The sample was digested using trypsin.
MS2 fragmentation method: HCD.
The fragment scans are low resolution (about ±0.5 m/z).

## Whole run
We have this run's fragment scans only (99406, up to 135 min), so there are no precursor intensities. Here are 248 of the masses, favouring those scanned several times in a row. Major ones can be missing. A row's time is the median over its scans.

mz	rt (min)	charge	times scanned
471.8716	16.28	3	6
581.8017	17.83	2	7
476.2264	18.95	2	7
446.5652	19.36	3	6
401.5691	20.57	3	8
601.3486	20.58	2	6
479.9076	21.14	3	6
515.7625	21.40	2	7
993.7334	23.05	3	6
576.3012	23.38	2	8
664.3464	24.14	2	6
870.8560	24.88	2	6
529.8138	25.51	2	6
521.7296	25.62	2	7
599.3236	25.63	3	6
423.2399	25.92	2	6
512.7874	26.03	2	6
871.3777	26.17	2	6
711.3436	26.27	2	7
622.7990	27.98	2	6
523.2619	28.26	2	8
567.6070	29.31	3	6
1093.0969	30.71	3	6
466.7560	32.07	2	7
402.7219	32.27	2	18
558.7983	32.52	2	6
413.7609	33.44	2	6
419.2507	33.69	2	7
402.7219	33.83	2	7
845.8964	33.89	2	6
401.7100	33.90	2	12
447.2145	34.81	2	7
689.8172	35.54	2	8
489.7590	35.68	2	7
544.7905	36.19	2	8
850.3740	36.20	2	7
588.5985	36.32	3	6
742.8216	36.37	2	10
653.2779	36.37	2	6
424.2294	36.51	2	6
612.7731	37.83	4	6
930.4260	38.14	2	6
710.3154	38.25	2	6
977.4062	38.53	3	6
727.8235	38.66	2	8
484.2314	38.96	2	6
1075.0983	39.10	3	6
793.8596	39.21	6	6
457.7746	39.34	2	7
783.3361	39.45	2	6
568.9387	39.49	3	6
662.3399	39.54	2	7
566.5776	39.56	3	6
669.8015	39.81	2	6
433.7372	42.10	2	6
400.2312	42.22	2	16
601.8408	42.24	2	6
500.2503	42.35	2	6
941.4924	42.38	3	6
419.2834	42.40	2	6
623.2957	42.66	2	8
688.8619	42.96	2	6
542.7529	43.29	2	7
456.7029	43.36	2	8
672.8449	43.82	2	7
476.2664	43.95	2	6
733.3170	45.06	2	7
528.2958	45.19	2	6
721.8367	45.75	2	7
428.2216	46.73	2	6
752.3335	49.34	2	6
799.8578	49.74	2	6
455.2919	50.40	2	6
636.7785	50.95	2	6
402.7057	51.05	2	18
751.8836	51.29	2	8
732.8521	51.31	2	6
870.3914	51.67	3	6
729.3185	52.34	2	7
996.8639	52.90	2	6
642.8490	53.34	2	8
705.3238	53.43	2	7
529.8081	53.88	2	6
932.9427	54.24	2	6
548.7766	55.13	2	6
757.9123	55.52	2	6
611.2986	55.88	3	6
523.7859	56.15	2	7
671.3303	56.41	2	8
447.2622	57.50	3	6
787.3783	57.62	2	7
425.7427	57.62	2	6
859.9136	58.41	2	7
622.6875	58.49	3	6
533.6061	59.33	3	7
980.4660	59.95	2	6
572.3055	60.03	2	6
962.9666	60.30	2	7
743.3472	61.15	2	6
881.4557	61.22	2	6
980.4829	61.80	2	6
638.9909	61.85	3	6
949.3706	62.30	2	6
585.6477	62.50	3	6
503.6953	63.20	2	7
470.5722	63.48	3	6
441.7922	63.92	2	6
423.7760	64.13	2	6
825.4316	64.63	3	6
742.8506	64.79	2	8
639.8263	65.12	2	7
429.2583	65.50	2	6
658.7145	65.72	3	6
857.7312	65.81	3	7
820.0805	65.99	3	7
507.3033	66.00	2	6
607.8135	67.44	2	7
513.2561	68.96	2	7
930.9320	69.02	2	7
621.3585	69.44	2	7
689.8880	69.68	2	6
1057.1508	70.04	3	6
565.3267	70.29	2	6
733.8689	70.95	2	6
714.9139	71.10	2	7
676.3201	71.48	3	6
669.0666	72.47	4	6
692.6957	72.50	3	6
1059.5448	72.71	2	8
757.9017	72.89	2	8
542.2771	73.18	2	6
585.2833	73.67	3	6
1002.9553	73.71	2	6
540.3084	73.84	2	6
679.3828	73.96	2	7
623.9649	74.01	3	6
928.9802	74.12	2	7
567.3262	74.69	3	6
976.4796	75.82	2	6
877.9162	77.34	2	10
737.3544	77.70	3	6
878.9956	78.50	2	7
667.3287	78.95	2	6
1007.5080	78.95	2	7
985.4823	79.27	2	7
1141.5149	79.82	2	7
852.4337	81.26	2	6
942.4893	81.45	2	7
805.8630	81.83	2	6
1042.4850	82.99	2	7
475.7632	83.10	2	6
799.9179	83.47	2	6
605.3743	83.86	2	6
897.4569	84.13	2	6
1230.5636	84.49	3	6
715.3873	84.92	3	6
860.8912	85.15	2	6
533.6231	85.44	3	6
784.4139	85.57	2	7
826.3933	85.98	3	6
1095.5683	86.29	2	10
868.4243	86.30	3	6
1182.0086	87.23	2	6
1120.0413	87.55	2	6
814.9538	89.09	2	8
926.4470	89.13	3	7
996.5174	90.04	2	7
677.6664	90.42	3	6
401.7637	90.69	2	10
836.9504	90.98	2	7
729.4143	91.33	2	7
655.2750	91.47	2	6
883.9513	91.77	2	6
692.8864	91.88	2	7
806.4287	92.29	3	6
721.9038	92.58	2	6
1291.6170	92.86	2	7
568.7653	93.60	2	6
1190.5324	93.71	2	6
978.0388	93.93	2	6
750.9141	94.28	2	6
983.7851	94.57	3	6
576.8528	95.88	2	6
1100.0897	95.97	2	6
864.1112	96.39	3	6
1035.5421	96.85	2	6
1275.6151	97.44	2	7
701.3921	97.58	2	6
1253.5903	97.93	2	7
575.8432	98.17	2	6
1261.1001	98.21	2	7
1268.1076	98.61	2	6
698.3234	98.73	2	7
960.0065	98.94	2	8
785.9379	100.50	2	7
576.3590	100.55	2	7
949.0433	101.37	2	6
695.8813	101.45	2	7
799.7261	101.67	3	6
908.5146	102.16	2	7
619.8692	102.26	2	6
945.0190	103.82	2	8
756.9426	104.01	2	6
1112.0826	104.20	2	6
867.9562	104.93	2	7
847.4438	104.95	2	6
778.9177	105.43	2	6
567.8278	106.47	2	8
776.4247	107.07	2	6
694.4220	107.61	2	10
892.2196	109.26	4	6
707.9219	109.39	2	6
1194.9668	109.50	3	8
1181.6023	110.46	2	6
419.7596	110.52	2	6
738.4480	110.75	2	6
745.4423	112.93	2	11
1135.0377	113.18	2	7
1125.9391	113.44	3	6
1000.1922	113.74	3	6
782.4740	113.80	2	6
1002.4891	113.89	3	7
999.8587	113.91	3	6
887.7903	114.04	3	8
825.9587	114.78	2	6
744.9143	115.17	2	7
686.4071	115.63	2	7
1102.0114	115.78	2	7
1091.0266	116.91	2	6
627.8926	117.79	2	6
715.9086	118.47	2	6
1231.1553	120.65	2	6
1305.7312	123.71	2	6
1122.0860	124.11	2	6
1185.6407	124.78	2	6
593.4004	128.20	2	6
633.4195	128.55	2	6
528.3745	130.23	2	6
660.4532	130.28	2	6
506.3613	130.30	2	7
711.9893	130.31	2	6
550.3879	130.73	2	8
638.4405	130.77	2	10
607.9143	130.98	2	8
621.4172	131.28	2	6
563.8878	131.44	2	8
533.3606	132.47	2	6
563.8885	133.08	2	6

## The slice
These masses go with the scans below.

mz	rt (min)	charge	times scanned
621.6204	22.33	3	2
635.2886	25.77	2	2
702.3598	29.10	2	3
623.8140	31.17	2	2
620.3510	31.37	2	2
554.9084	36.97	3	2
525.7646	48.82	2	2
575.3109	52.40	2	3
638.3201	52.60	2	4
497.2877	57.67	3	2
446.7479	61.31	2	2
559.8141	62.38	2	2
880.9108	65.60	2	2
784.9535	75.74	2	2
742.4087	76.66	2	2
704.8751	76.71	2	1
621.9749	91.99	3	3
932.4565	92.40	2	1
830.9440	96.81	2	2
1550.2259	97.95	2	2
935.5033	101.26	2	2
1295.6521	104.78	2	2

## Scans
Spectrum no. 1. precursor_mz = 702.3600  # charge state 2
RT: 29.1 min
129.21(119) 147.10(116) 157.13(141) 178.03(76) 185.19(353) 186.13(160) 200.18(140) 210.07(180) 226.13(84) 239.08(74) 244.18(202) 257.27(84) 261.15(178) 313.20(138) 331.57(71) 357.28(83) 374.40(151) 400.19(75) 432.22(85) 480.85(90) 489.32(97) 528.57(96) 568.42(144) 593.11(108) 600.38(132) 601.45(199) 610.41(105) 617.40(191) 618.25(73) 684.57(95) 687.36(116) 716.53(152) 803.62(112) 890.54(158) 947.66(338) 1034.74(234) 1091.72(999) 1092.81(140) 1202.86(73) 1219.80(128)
Sequence: IAQGSGSSVQDINK, 0.99
Marked peaks: 147.10 -> y1+, 261.15 -> y2+, 374.40 -> y3+, 489.32 -> y4+, 617.40 -> y5+, 716.53 -> y6+, 803.62 -> y7+, 890.54 -> y8+, 947.66 -> y9+, 1034.74 -> y10+, 1091.72 -> y11+, 1219.80 -> y12+, 610.41 -> y12++, 185.19 -> b2+, 313.20 -> b3+, 601.45 -> b7+, 129.21 -> y1-H2O+, 244.18 -> y2-NH3+, 357.28 -> y3-NH3+, 600.38 -> y5-NH3+, 1202.86 -> y12-NH3+, 157.13 -> a2+, 618.25 -> y5+ isotope, 1092.81 -> y11+ isotope

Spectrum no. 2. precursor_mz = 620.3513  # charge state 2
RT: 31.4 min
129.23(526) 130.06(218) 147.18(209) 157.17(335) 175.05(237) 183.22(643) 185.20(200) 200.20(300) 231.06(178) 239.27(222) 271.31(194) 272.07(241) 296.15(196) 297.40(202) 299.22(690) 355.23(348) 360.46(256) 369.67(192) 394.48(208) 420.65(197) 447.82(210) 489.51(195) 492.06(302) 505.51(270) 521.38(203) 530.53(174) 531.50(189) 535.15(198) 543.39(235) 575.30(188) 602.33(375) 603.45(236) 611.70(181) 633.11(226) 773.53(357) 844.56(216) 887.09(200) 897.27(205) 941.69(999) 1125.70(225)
Sequence: KAVPAPTDAELK, 0.99
Marked peaks: 147.18 -> y1+, 575.30 -> y5+, 773.53 -> y7+, 844.56 -> y8+, 941.69 -> y9+, 200.20 -> b2+, 299.22 -> b3+, 129.23 -> y1-H2O+, 183.22 -> b2-NH3+, 271.31 -> a3+, 611.70 -> p-H2O++

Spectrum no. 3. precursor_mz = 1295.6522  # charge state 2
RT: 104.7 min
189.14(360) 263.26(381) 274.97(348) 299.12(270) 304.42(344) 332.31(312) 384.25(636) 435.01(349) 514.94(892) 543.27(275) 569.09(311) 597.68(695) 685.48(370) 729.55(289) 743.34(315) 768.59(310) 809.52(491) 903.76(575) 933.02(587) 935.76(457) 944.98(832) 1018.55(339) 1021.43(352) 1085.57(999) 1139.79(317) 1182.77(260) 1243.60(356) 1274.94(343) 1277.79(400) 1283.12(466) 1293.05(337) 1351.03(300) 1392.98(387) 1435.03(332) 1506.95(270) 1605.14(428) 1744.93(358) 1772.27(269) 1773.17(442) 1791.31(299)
Sequence: VYPQGALAGQVLGM[Oxidation]LGDSGGLEGVER at M+1, 0.70; VYPQGALAGQ[Deamidated]VLGM[Oxidation]LGDSGGLEGVER, 0.05; another sequence or form, 0.25
Marked peaks (top candidate): 304.42 -> y2+, 903.76 -> y9+, 1018.55 -> y10+, 1392.98 -> y14+, 1605.14 -> y16+, 263.26 -> b2+, 729.55 -> b7+, 1772.27 -> y18-H2O+, 332.31 -> a3+

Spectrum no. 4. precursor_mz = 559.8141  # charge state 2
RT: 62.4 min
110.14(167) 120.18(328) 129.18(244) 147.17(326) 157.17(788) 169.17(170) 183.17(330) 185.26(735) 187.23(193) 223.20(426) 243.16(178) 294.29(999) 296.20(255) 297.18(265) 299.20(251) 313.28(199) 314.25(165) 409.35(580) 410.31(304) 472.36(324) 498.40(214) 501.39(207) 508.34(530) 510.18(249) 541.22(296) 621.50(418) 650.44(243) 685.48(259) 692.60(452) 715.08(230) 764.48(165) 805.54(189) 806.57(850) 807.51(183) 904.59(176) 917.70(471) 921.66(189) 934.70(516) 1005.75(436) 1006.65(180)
Sequence: LAQNALVDFK, 0.99
Marked peaks: 147.17 -> y1+, 294.29 -> y2+, 409.35 -> y3+, 508.34 -> y4+, 621.50 -> y5+, 692.60 -> y6+, 806.57 -> y7+, 934.70 -> y8+, 1005.75 -> y9+, 185.26 -> b2+, 313.28 -> b3+, 498.40 -> b5+, 129.18 -> y1-H2O+, 296.20 -> b3-NH3+, 157.17 -> a2+, 120.18 -> F immonium, 807.51 -> y7+ isotope, 1006.65 -> y9+ isotope

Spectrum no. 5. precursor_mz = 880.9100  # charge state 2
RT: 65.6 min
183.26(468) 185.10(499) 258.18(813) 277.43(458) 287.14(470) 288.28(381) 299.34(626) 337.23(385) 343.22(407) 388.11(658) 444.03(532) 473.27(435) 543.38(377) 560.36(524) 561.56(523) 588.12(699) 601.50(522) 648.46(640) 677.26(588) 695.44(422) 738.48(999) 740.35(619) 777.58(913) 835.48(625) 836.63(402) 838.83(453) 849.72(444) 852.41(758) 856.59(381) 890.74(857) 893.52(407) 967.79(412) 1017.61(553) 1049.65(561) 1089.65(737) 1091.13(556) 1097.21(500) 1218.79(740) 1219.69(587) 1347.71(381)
Sequence: EVDAQEAQLEAEC[Carbamidomethyl]LR, 0.90
Marked peaks: 648.46 -> y5+, 777.58 -> y6+, 890.74 -> y7+, 1089.65 -> y9+, 1218.79 -> y10+, 543.38 -> b5+, 1219.69 -> y10+ isotope

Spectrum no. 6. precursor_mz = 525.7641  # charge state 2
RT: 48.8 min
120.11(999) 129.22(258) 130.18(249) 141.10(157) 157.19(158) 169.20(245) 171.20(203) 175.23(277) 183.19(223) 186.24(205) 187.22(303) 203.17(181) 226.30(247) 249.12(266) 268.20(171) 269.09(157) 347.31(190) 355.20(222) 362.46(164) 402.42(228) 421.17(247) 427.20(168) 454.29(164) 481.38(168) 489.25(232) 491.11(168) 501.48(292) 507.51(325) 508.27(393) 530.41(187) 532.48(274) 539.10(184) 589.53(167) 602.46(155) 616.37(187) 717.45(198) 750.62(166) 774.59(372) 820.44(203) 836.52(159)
Sequence: EGFTDVQVR, 0.95
Marked peaks: 175.23 -> y1+, 402.42 -> y3+, 501.48 -> y4+, 616.37 -> y5+, 717.45 -> y6+, 187.22 -> b2+, 157.19 -> y1-H2O+, 169.20 -> b2-H2O+, 120.11 -> F immonium

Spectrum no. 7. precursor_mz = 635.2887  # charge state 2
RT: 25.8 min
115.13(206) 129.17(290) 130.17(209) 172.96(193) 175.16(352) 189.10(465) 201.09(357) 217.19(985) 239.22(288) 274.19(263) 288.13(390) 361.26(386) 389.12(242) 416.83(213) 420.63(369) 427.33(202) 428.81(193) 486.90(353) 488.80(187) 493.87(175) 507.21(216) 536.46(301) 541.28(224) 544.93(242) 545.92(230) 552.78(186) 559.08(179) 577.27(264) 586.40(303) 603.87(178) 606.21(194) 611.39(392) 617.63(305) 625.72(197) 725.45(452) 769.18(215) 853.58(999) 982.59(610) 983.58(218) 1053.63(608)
Sequence: SEAEQNSYSVR, 0.99
Marked peaks: 175.16 -> y1+, 274.19 -> y2+, 361.26 -> y3+, 611.39 -> y5+, 725.45 -> y6+, 853.58 -> y7+, 427.33 -> y7++, 982.59 -> y8+, 1053.63 -> y9+, 217.19 -> b2+, 288.13 -> b3+, 507.21 -> y4-NH3+, 189.10 -> a2+, 389.12 -> a4+, 983.58 -> y8+ isotope

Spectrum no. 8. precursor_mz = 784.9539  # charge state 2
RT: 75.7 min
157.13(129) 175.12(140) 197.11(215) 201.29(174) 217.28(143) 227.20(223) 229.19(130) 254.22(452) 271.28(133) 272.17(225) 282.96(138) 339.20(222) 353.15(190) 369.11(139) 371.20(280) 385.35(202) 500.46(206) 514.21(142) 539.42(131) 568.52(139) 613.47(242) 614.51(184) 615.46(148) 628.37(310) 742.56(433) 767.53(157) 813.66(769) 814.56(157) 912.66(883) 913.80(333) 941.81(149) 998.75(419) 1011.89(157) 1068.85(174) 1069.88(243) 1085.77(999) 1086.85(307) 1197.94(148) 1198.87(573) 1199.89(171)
Sequence: VATVLSGQTVIEVPR, 0.98
Marked peaks: 175.12 -> y1+, 500.46 -> y4+, 613.47 -> y5+, 813.66 -> y7+, 941.81 -> y8+, 998.75 -> y9+, 1085.77 -> y10+, 1198.87 -> y11+, 628.37 -> b7+, 1069.88 -> b11+, 157.13 -> y1-H2O+, 254.22 -> b3-H2O+ or y2-H2O+, 272.17 -> y2+ or b3+, 371.20 -> b4+ or y3+, 814.56 -> y7+ isotope, 1086.85 -> y10+ isotope, 1199.89 -> y11+ isotope

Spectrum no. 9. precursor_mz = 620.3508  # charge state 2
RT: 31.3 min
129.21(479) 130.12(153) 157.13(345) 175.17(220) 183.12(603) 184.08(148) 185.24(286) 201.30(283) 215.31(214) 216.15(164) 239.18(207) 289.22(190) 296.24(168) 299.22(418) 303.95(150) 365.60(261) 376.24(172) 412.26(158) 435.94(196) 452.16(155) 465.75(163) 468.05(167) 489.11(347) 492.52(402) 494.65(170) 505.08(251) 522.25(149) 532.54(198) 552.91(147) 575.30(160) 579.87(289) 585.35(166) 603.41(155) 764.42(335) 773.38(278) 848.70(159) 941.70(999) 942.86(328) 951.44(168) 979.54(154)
Same precursor as scan 2 and at about the same time. The peaks in common include that scan's b3+, y5+, y7+ and y9+.
Sequence: KAVPAPTDAELK, 0.90
Marked peaks: 575.30 -> y5+, 773.38 -> y7+, 941.70 -> y9+, 299.22 -> b3+, 129.21 -> y1-H2O+, 183.12 -> b2-NH3+, 942.86 -> y9+ isotope

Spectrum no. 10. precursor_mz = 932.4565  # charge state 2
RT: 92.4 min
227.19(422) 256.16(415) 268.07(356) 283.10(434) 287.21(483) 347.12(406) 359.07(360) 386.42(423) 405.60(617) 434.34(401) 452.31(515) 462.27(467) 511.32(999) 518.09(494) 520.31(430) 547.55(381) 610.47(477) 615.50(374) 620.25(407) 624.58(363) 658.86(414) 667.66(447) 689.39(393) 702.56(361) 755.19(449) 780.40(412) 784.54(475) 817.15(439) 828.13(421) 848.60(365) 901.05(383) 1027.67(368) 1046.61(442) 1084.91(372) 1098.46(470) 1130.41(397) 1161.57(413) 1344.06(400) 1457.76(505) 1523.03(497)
Sequence: IDRLNELDDLFESER, 0.60; another sequence or form, 0.40
Marked peaks: 520.31 -> y4+, 780.40 -> y6+

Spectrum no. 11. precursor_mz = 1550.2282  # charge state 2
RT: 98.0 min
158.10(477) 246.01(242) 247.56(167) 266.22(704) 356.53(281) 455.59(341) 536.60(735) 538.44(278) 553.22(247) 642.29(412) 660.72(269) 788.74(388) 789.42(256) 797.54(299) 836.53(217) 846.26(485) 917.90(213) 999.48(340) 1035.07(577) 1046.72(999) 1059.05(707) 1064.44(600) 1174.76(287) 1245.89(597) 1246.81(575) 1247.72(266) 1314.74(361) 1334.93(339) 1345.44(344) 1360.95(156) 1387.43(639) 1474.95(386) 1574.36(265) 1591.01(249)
Sequence: DVLPQLTGEVDEDDVLDAQEEQAAGQSAR at M+1, 0.90
Marked peaks: 660.72 -> y7+, 788.74 -> y8+, 917.90 -> y9+, 1046.72 -> y10+, 1174.76 -> y11+, 1245.89 -> y12+, 1360.95 -> y13+, 553.22 -> b5+, 536.60 -> b5-NH3+, 1246.81 -> y12+ isotope

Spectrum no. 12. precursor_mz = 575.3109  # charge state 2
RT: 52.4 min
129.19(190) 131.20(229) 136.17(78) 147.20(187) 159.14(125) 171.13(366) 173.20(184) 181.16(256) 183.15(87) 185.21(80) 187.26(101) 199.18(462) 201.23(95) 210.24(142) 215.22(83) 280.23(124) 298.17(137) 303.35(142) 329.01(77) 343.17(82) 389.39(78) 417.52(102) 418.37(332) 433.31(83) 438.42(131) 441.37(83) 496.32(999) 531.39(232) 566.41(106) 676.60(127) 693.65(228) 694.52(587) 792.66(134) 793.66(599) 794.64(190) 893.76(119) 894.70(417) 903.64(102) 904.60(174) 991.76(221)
Sequence: GTPTVYLN[Deamidated]GVK, 0.98
Marked peaks: 147.20 -> y1+, 303.35 -> y3+, 418.37 -> y4+, 531.39 -> y5+, 694.52 -> y6+, 793.66 -> y7+, 894.70 -> y8+, 991.76 -> y9+, 496.32 -> y9++, 159.14 -> b2+, 904.60 -> b9+, 129.19 -> y1-H2O+, 438.42 -> b5-H2O+, 131.20 -> a2+, 566.41 -> p-H2O++, 136.17 -> Y immonium, 794.64 -> y7+ isotope

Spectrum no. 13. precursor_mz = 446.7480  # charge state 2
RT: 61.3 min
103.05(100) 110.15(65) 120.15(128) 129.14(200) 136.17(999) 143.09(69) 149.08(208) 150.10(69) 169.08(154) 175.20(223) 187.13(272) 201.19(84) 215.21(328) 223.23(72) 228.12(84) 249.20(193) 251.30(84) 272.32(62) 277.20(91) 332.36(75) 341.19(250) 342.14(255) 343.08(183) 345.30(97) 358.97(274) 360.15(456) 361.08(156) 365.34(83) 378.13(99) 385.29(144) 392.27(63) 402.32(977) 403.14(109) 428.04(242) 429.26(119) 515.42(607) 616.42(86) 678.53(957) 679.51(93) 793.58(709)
Sequence: VDYLGGLR, 0.99
Marked peaks: 175.20 -> y1+, 345.30 -> y3+, 402.32 -> y4+, 515.42 -> y5+, 678.53 -> y6+, 793.58 -> y7+, 215.21 -> b2+, 378.13 -> b3+, 385.29 -> y4-NH3+, 360.15 -> b3-H2O+, 187.13 -> a2+, 136.17 -> Y immonium, 361.08 -> b3-H2O+ isotope, 403.14 -> y4+ isotope, 679.51 -> y6+ isotope

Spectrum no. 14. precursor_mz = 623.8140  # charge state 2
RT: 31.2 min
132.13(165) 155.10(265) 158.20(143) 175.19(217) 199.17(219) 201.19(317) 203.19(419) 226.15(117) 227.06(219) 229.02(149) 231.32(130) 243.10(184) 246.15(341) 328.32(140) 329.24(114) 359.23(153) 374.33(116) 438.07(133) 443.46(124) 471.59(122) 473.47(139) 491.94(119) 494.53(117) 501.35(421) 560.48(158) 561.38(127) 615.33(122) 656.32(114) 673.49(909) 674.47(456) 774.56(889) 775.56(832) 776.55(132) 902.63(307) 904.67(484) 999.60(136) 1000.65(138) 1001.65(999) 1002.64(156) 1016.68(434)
Sequence: VMNQTGGAEIAR, 0.99
Marked peaks: 175.19 -> y1+, 246.15 -> y2+, 359.23 -> y3+, 673.49 -> y7+, 774.56 -> y8+, 902.63 -> y9+, 1016.68 -> y10+, 231.32 -> b2+, 473.47 -> b4+, 1001.65 -> b10+, 158.20 -> y1-NH3+, 999.60 -> y10-NH3+, 203.19 -> a2+, 328.32 -> b3-NH3+ or y7-H2O++, 674.47 -> y7+ isotope, 1002.64 -> b10+ isotope

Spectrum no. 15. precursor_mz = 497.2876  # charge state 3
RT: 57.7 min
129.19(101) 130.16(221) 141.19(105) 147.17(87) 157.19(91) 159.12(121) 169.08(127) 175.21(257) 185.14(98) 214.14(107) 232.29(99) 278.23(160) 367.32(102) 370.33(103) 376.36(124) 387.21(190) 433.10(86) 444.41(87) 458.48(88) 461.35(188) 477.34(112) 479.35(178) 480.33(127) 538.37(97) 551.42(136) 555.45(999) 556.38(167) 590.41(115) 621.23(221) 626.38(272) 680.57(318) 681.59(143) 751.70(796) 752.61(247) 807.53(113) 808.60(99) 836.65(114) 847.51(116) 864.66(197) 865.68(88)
Sequence: IRPALEALAPAPDR, 0.99
Marked peaks: 175.21 -> y1+, 387.21 -> y3+, 458.48 -> y4+, 555.45 -> y5+, 278.23 -> y5++, 626.38 -> y6+, 367.32 -> b3+, 551.42 -> b5+, 680.57 -> b6+, 751.70 -> b7+, 376.36 -> b7++, 864.66 -> b8+, 433.10 -> b8++, 157.19 -> y1-H2O+, 538.37 -> y5-NH3+, 370.33 -> y7++ or y3-NH3+, 556.38 -> y5+ isotope, 681.59 -> b6+ isotope, 752.61 -> b7+ isotope, 865.68 -> b8+ isotope

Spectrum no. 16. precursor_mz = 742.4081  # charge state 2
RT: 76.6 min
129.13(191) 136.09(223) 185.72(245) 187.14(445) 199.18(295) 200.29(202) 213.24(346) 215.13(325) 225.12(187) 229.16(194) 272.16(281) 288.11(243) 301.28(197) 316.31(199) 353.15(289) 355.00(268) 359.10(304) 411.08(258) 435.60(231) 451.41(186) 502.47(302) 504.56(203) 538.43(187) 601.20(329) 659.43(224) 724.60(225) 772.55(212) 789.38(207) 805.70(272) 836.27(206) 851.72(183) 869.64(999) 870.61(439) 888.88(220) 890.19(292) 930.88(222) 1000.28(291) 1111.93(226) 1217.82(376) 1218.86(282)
Sequence: TLTGELPLGDQALR, 0.99
Marked peaks: 359.10 -> y3+, 659.43 -> y6+, 772.55 -> y7+, 869.64 -> y8+, 435.60 -> y8++, 1111.93 -> y10+, 215.13 -> b2+, 316.31 -> b3+, 502.47 -> b5+, 187.14 -> a2+, 288.11 -> y2+ or a3+, 870.61 -> y8+ isotope

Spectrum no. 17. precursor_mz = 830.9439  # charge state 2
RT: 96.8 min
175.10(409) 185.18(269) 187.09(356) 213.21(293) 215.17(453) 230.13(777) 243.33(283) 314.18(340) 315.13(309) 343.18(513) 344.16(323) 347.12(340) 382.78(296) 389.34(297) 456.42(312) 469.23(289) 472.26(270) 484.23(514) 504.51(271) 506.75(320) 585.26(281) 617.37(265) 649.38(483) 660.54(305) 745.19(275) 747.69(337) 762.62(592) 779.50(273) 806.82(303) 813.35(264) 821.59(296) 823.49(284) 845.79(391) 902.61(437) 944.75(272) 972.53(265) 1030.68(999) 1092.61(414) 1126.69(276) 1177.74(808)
Sequence: DVVAVFGAGPVGQFAAR, 0.99
Marked peaks: 175.10 -> y1+, 649.38 -> y6+, 845.79 -> y8+, 902.61 -> y9+, 1030.68 -> y11+, 1177.74 -> y12+, 215.17 -> b2+, 314.18 -> b3+, 484.23 -> b5+, 187.09 -> a2+

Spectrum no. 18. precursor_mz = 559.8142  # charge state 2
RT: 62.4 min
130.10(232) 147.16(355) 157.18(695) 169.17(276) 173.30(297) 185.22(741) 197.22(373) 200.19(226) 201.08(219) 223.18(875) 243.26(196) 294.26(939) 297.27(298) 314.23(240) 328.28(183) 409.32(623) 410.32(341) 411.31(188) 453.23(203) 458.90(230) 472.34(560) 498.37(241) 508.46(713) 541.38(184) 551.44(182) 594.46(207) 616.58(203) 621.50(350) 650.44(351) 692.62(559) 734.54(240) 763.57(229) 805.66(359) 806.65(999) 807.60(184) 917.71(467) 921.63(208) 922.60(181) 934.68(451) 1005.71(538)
The same precursor as scan 4 and at about the same time. Recurring here: that scan's y2+, y3+, y4+, y5+, y6+, y7+, y8+ and y9+.
Sequence: LAQNALVDFK, 0.99
Marked peaks: 147.16 -> y1+, 294.26 -> y2+, 409.32 -> y3+, 508.46 -> y4+, 621.50 -> y5+, 692.62 -> y6+, 806.65 -> y7+, 934.68 -> y8+, 1005.71 -> y9+, 185.22 -> b2+, 498.37 -> b5+, 130.10 -> y1-NH3+, 458.90 -> y8-H2O++, 594.46 -> b6-NH3+, 157.18 -> a2+

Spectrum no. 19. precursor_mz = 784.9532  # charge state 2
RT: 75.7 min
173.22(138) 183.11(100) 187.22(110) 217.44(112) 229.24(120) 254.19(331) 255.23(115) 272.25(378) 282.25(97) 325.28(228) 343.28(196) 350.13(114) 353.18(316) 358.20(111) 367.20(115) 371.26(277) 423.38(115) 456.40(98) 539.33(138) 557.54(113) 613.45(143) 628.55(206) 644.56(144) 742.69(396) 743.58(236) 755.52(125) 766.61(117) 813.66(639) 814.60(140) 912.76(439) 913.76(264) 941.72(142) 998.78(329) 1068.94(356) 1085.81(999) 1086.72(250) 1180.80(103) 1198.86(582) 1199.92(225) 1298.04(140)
The same precursor as scan 8 and at about the same time. Recurring here: scan 8's b7+, y5+, y7+, y8+, y9+, y10+ and y11+.
Sequence: VATVLSGQTVIEVPR, 0.99
Marked peaks: 613.45 -> y5+, 813.66 -> y7+, 941.72 -> y8+, 998.78 -> y9+, 1085.81 -> y10+, 1198.86 -> y11+, 628.55 -> b7+, 343.28 -> a4+, 456.40 -> a5+, 254.19 -> b3-H2O+ or y2-H2O+, 272.25 -> y2+ or b3+, 371.26 -> y3+ or b4+, 1180.80 -> b12-H2O+ or y11-H2O+, 1298.04 -> y12+ or b13+, 814.60 -> y7+ isotope, 1086.72 -> y10+ isotope, 1199.92 -> y11+ isotope

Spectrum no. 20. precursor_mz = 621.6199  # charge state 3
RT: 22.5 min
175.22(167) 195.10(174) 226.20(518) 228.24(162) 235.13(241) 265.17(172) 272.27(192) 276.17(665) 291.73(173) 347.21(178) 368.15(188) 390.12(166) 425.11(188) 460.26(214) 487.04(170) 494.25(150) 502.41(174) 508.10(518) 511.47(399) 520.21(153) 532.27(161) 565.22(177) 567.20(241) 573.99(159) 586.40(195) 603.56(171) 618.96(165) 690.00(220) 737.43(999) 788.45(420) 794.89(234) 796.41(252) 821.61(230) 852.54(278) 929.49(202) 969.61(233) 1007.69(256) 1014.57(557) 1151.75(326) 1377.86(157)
Sequence: M[Oxidation]QNPPQHPEAQSPETR, 0.99
Marked peaks: 175.22 -> y1+, 502.41 -> y4+, 788.45 -> y7+, 1014.57 -> y9+, 508.10 -> y9++, 1151.75 -> y10+, 737.43 -> y13++, 390.12 -> b3+, 425.11 -> b7++, 573.99 -> b10++, 929.49 -> b8-NH3+, 276.17 -> b2+ or y2+

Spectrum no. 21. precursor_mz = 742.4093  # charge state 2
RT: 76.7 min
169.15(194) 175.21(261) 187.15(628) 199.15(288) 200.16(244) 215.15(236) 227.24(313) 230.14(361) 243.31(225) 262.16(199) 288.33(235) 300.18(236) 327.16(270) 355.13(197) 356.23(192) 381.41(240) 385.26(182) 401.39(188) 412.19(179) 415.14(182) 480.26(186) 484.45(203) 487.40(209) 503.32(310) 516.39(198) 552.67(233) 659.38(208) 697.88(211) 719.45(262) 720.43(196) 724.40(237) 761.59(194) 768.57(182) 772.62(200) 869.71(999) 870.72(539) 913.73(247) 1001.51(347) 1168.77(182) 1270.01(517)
The same precursor as scan 16 and at about the same time. Recurring here: that scan's b2+, y6+, y7+ and y8+.
Sequence: TLTGELPLGDQALR, 0.99
Marked peaks: 175.21 -> y1+, 487.40 -> y4+, 659.38 -> y6+, 772.62 -> y7+, 869.71 -> y8+, 1168.77 -> y11+, 1270.01 -> y12+, 215.15 -> b2+, 355.13 -> b4-H2O+, 484.45 -> b5-H2O+, 187.15 -> a2+, 288.33 -> y2+ or a3+, 870.72 -> y8+ isotope

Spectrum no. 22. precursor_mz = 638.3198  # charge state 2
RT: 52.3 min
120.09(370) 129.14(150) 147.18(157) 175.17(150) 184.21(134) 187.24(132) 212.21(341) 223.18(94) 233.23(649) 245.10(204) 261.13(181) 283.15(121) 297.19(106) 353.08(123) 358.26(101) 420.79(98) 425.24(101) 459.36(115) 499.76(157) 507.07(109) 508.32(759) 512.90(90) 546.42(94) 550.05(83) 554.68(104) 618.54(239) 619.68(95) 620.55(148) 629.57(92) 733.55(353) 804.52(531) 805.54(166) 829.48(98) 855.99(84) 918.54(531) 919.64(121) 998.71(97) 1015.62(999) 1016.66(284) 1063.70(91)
Sequence: FIPNADGSLGER, 0.99
Marked peaks: 175.17 -> y1+, 618.54 -> y6+, 733.55 -> y7+, 804.52 -> y8+, 918.54 -> y9+, 1015.62 -> y10+, 508.32 -> y10++, 261.13 -> b2+, 358.26 -> b3+, 233.23 -> a2+, 629.57 -> p-H2O++, 619.68 -> y6+ isotope, 805.54 -> y8+ isotope, 919.64 -> y9+ isotope, 1016.66 -> y10+ isotope

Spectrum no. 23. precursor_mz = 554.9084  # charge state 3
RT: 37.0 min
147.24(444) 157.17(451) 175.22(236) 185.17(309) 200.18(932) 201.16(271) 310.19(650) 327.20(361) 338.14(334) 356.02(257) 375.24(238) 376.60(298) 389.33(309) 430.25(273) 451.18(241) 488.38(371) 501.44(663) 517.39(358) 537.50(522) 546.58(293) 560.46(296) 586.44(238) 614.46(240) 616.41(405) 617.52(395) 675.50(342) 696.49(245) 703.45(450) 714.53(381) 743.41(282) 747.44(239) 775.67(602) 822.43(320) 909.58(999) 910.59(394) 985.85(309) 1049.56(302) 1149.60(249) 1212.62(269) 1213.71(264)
Sequence: IAEHYYGDQM[Oxidation]EYK, 0.99
Marked peaks: 147.24 -> y1+, 310.19 -> y2+, 586.44 -> y4+, 714.53 -> y5+, 1049.56 -> y8+, 1212.62 -> y9+, 675.50 -> y10++, 775.67 -> y12++, 517.39 -> y12+++, 185.17 -> b2+, 451.18 -> b4+, 614.46 -> b5+, 389.33 -> b6++, 696.49 -> y5-H2O+, 157.17 -> a2+

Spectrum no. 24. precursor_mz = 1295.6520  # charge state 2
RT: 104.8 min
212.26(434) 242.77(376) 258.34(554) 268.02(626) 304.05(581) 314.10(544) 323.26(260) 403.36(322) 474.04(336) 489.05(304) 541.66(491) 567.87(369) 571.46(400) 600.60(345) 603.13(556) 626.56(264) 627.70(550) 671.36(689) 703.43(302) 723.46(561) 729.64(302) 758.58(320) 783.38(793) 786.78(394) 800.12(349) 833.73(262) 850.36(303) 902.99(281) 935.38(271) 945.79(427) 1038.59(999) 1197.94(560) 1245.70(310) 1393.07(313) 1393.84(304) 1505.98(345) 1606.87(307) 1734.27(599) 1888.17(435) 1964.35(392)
Sequence: VYPQGALAGQVLGM[Oxidation]LGDSGGLEGVER at M+1, 0.60; another sequence or form, 0.40
Marked peaks: 403.36 -> y3+, 1393.07 -> y14+, 1505.98 -> y15+, 1245.70 -> y25++, 729.64 -> b7+, 1197.94 -> b12+, 1888.17 -> b20+

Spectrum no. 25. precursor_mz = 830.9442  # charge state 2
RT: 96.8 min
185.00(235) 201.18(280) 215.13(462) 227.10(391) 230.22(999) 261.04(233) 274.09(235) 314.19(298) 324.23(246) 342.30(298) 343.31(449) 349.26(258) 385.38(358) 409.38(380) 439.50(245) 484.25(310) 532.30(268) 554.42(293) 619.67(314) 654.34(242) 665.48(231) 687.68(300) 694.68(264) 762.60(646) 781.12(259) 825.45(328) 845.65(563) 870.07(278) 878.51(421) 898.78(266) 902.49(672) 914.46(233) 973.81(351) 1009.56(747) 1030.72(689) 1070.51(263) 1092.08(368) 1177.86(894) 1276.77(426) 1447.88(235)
Same precursor as scan 17 and at about the same time. Recurring here: scan 17's b2+, b3+, b5+, y8+, y9+, y11+ and y12+.
Sequence: DVVAVFGAGPVGQFAAR, 0.99
Marked peaks: 845.65 -> y8+, 902.49 -> y9+, 973.81 -> y10+, 1030.72 -> y11+, 1177.86 -> y12+, 1276.77 -> y13+, 215.13 -> b2+, 314.19 -> b3+, 385.38 -> b4+, 484.25 -> b5+

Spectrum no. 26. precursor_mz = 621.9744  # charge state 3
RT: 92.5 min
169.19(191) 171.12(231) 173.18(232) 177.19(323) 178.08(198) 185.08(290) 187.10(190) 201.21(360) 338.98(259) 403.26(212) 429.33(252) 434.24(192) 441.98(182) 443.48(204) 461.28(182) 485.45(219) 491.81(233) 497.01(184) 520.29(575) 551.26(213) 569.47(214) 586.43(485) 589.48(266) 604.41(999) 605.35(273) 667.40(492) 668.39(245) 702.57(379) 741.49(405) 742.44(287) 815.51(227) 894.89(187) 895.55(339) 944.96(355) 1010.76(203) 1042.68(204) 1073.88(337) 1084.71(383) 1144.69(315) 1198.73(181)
Sequence: IDRLNELDDLFESER, 0.90
Marked peaks: 520.29 -> y4+, 667.40 -> y5+, 895.55 -> y7+, 741.49 -> b6+, 485.45 -> b8++, 1084.71 -> b9+, 497.01 -> y8-H2O++, 201.21 -> a2+, 668.39 -> y5+ isotope

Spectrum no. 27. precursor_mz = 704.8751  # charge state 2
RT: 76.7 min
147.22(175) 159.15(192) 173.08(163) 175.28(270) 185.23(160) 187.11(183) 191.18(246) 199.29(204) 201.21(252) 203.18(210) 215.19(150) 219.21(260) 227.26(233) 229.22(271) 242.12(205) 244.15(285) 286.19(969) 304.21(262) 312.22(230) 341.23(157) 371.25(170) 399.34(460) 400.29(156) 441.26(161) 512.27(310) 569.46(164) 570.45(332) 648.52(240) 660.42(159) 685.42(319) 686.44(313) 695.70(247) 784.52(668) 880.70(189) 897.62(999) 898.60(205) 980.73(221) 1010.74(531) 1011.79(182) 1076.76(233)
Sequence: DLGLIIVDEEHR, 0.85; DLGLLIVDEEHR, 0.10
Marked peaks (top candidate): 175.28 -> y1+, 312.22 -> y2+, 441.26 -> y3+, 570.45 -> y4+, 685.42 -> y5+, 784.52 -> y6+, 897.62 -> y7+, 1010.74 -> y8+, 229.22 -> b2+, 286.19 -> b3+, 399.34 -> b4+, 512.27 -> b5+, 201.21 -> a2+, 371.25 -> a4+, 400.29 -> b4+ isotope, 898.60 -> y7+ isotope, 1011.79 -> y8+ isotope

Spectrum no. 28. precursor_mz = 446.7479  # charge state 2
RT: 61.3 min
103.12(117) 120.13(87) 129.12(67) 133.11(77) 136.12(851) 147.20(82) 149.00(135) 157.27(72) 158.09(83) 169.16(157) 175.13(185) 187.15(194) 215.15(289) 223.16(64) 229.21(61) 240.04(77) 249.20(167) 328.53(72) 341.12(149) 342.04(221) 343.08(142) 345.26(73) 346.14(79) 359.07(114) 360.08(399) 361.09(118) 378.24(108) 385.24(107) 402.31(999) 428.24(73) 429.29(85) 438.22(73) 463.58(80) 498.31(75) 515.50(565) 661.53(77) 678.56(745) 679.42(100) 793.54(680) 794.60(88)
Same precursor as scan 13 and at about the same time. Recurring here: scan 13's b2+, b3+, y1+, y3+, y4+, y5+, y6+ and y7+.
Sequence: VDYLGGLR, 0.99
Marked peaks: 175.13 -> y1+, 345.26 -> y3+, 402.31 -> y4+, 515.50 -> y5+, 678.56 -> y6+, 793.54 -> y7+, 215.15 -> b2+, 378.24 -> b3+, 157.27 -> y1-H2O+, 158.09 -> y1-NH3+, 385.24 -> y4-NH3+, 498.31 -> y5-NH3+, 661.53 -> y6-NH3+, 187.15 -> a2+, 136.12 -> Y immonium, 679.42 -> y6+ isotope, 794.60 -> y7+ isotope

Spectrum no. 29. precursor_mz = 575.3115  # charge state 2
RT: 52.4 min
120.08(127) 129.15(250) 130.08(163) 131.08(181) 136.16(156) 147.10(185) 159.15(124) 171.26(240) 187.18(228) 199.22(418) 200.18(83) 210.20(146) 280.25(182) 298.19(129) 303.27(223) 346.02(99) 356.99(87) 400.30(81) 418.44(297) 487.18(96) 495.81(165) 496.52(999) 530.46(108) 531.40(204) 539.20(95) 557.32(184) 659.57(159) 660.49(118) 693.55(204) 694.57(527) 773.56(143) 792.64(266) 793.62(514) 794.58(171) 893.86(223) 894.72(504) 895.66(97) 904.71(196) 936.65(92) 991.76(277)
The same precursor as scan 12 and at about the same time. The peaks in common include scan 12's y3+, y4+, y5+, y6+, y7+, y8+, y9+ and y9++.
Sequence: GTPTVYLN[Deamidated]GVK, 0.98
Marked peaks: 147.10 -> y1+, 303.27 -> y3+, 418.44 -> y4+, 531.40 -> y5+, 694.57 -> y6+, 793.62 -> y7+, 894.72 -> y8+, 991.76 -> y9+, 496.52 -> y9++, 159.15 -> b2+, 904.71 -> b9+, 400.30 -> y4-H2O+, 131.08 -> a2+, 136.16 -> Y immonium, 794.58 -> y7+ isotope, 895.66 -> y8+ isotope

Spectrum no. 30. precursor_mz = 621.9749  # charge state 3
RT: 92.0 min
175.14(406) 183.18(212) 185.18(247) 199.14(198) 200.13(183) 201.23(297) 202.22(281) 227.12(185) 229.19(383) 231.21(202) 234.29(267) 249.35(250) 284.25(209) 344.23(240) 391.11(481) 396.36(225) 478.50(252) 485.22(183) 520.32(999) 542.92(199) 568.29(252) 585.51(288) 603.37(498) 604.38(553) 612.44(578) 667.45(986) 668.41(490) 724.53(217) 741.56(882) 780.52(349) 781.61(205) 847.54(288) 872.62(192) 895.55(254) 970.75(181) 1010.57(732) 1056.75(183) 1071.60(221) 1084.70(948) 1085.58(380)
The same precursor as scan 26. Recurring here: that scan's b6+, b8++, b9+, y4+, y5+ and y7+.
Sequence: IDRLNELDDLFESER, 0.99
Marked peaks: 175.14 -> y1+, 520.32 -> y4+, 667.45 -> y5+, 780.52 -> y6+, 895.55 -> y7+, 1010.57 -> y8+, 229.19 -> b2+, 612.44 -> b5+, 741.56 -> b6+, 485.22 -> b8++, 1084.70 -> b9+, 542.92 -> b9++, 724.53 -> b6-NH3+, 201.23 -> a2+, 668.41 -> y5+ isotope, 781.61 -> y6+ isotope, 1085.58 -> b9+ isotope

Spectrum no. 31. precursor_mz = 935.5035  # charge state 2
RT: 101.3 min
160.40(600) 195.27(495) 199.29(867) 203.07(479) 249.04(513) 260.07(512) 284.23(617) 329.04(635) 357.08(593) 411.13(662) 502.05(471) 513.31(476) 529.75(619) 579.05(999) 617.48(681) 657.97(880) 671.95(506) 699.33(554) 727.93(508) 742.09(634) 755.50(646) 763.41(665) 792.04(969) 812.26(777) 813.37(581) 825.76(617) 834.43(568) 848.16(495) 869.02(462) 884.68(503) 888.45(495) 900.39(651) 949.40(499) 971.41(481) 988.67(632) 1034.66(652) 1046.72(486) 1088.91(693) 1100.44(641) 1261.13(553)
Sequence: none found

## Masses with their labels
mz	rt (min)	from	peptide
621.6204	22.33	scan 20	M[Oxidation]QNPPQHPEAQSPETR
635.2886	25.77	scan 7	SEAEQNSYSVR
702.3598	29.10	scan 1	IAQGSGSSVQDINK
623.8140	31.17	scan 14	VMNQTGGAEIAR
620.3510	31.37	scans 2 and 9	KAVPAPTDAELK
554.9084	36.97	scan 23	IAEHYYGDQM[Oxidation]EYK
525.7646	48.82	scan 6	EGFTDVQVR
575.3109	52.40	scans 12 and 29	GTPTVYLN[Deamidated]GVK
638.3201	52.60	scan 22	FIPNADGSLGER
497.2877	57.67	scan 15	IRPALEALAPAPDR
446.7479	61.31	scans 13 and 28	VDYLGGLR
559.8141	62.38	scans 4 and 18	LAQNALVDFK
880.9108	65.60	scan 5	EVDAQEAQLEAEC[Carbamidomethyl]LR
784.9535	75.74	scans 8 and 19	VATVLSGQTVIEVPR
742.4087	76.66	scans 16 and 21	TLTGELPLGDQALR
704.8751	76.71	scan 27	DLGLIIVDEEHR
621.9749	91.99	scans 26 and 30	IDRLNELDDLFESER
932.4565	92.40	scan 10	IDRLNELDDLFESER (uncertain)
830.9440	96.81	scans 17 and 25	DVVAVFGAGPVGQFAAR
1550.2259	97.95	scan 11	DVLPQLTGEVDEDDVLDAQEEQAAGQSAR at M+1
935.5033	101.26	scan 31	unlabelled
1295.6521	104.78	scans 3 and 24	VYPQGALAGQVLGM[Oxidation]LGDSGGLEGVER at M+1 (uncertain)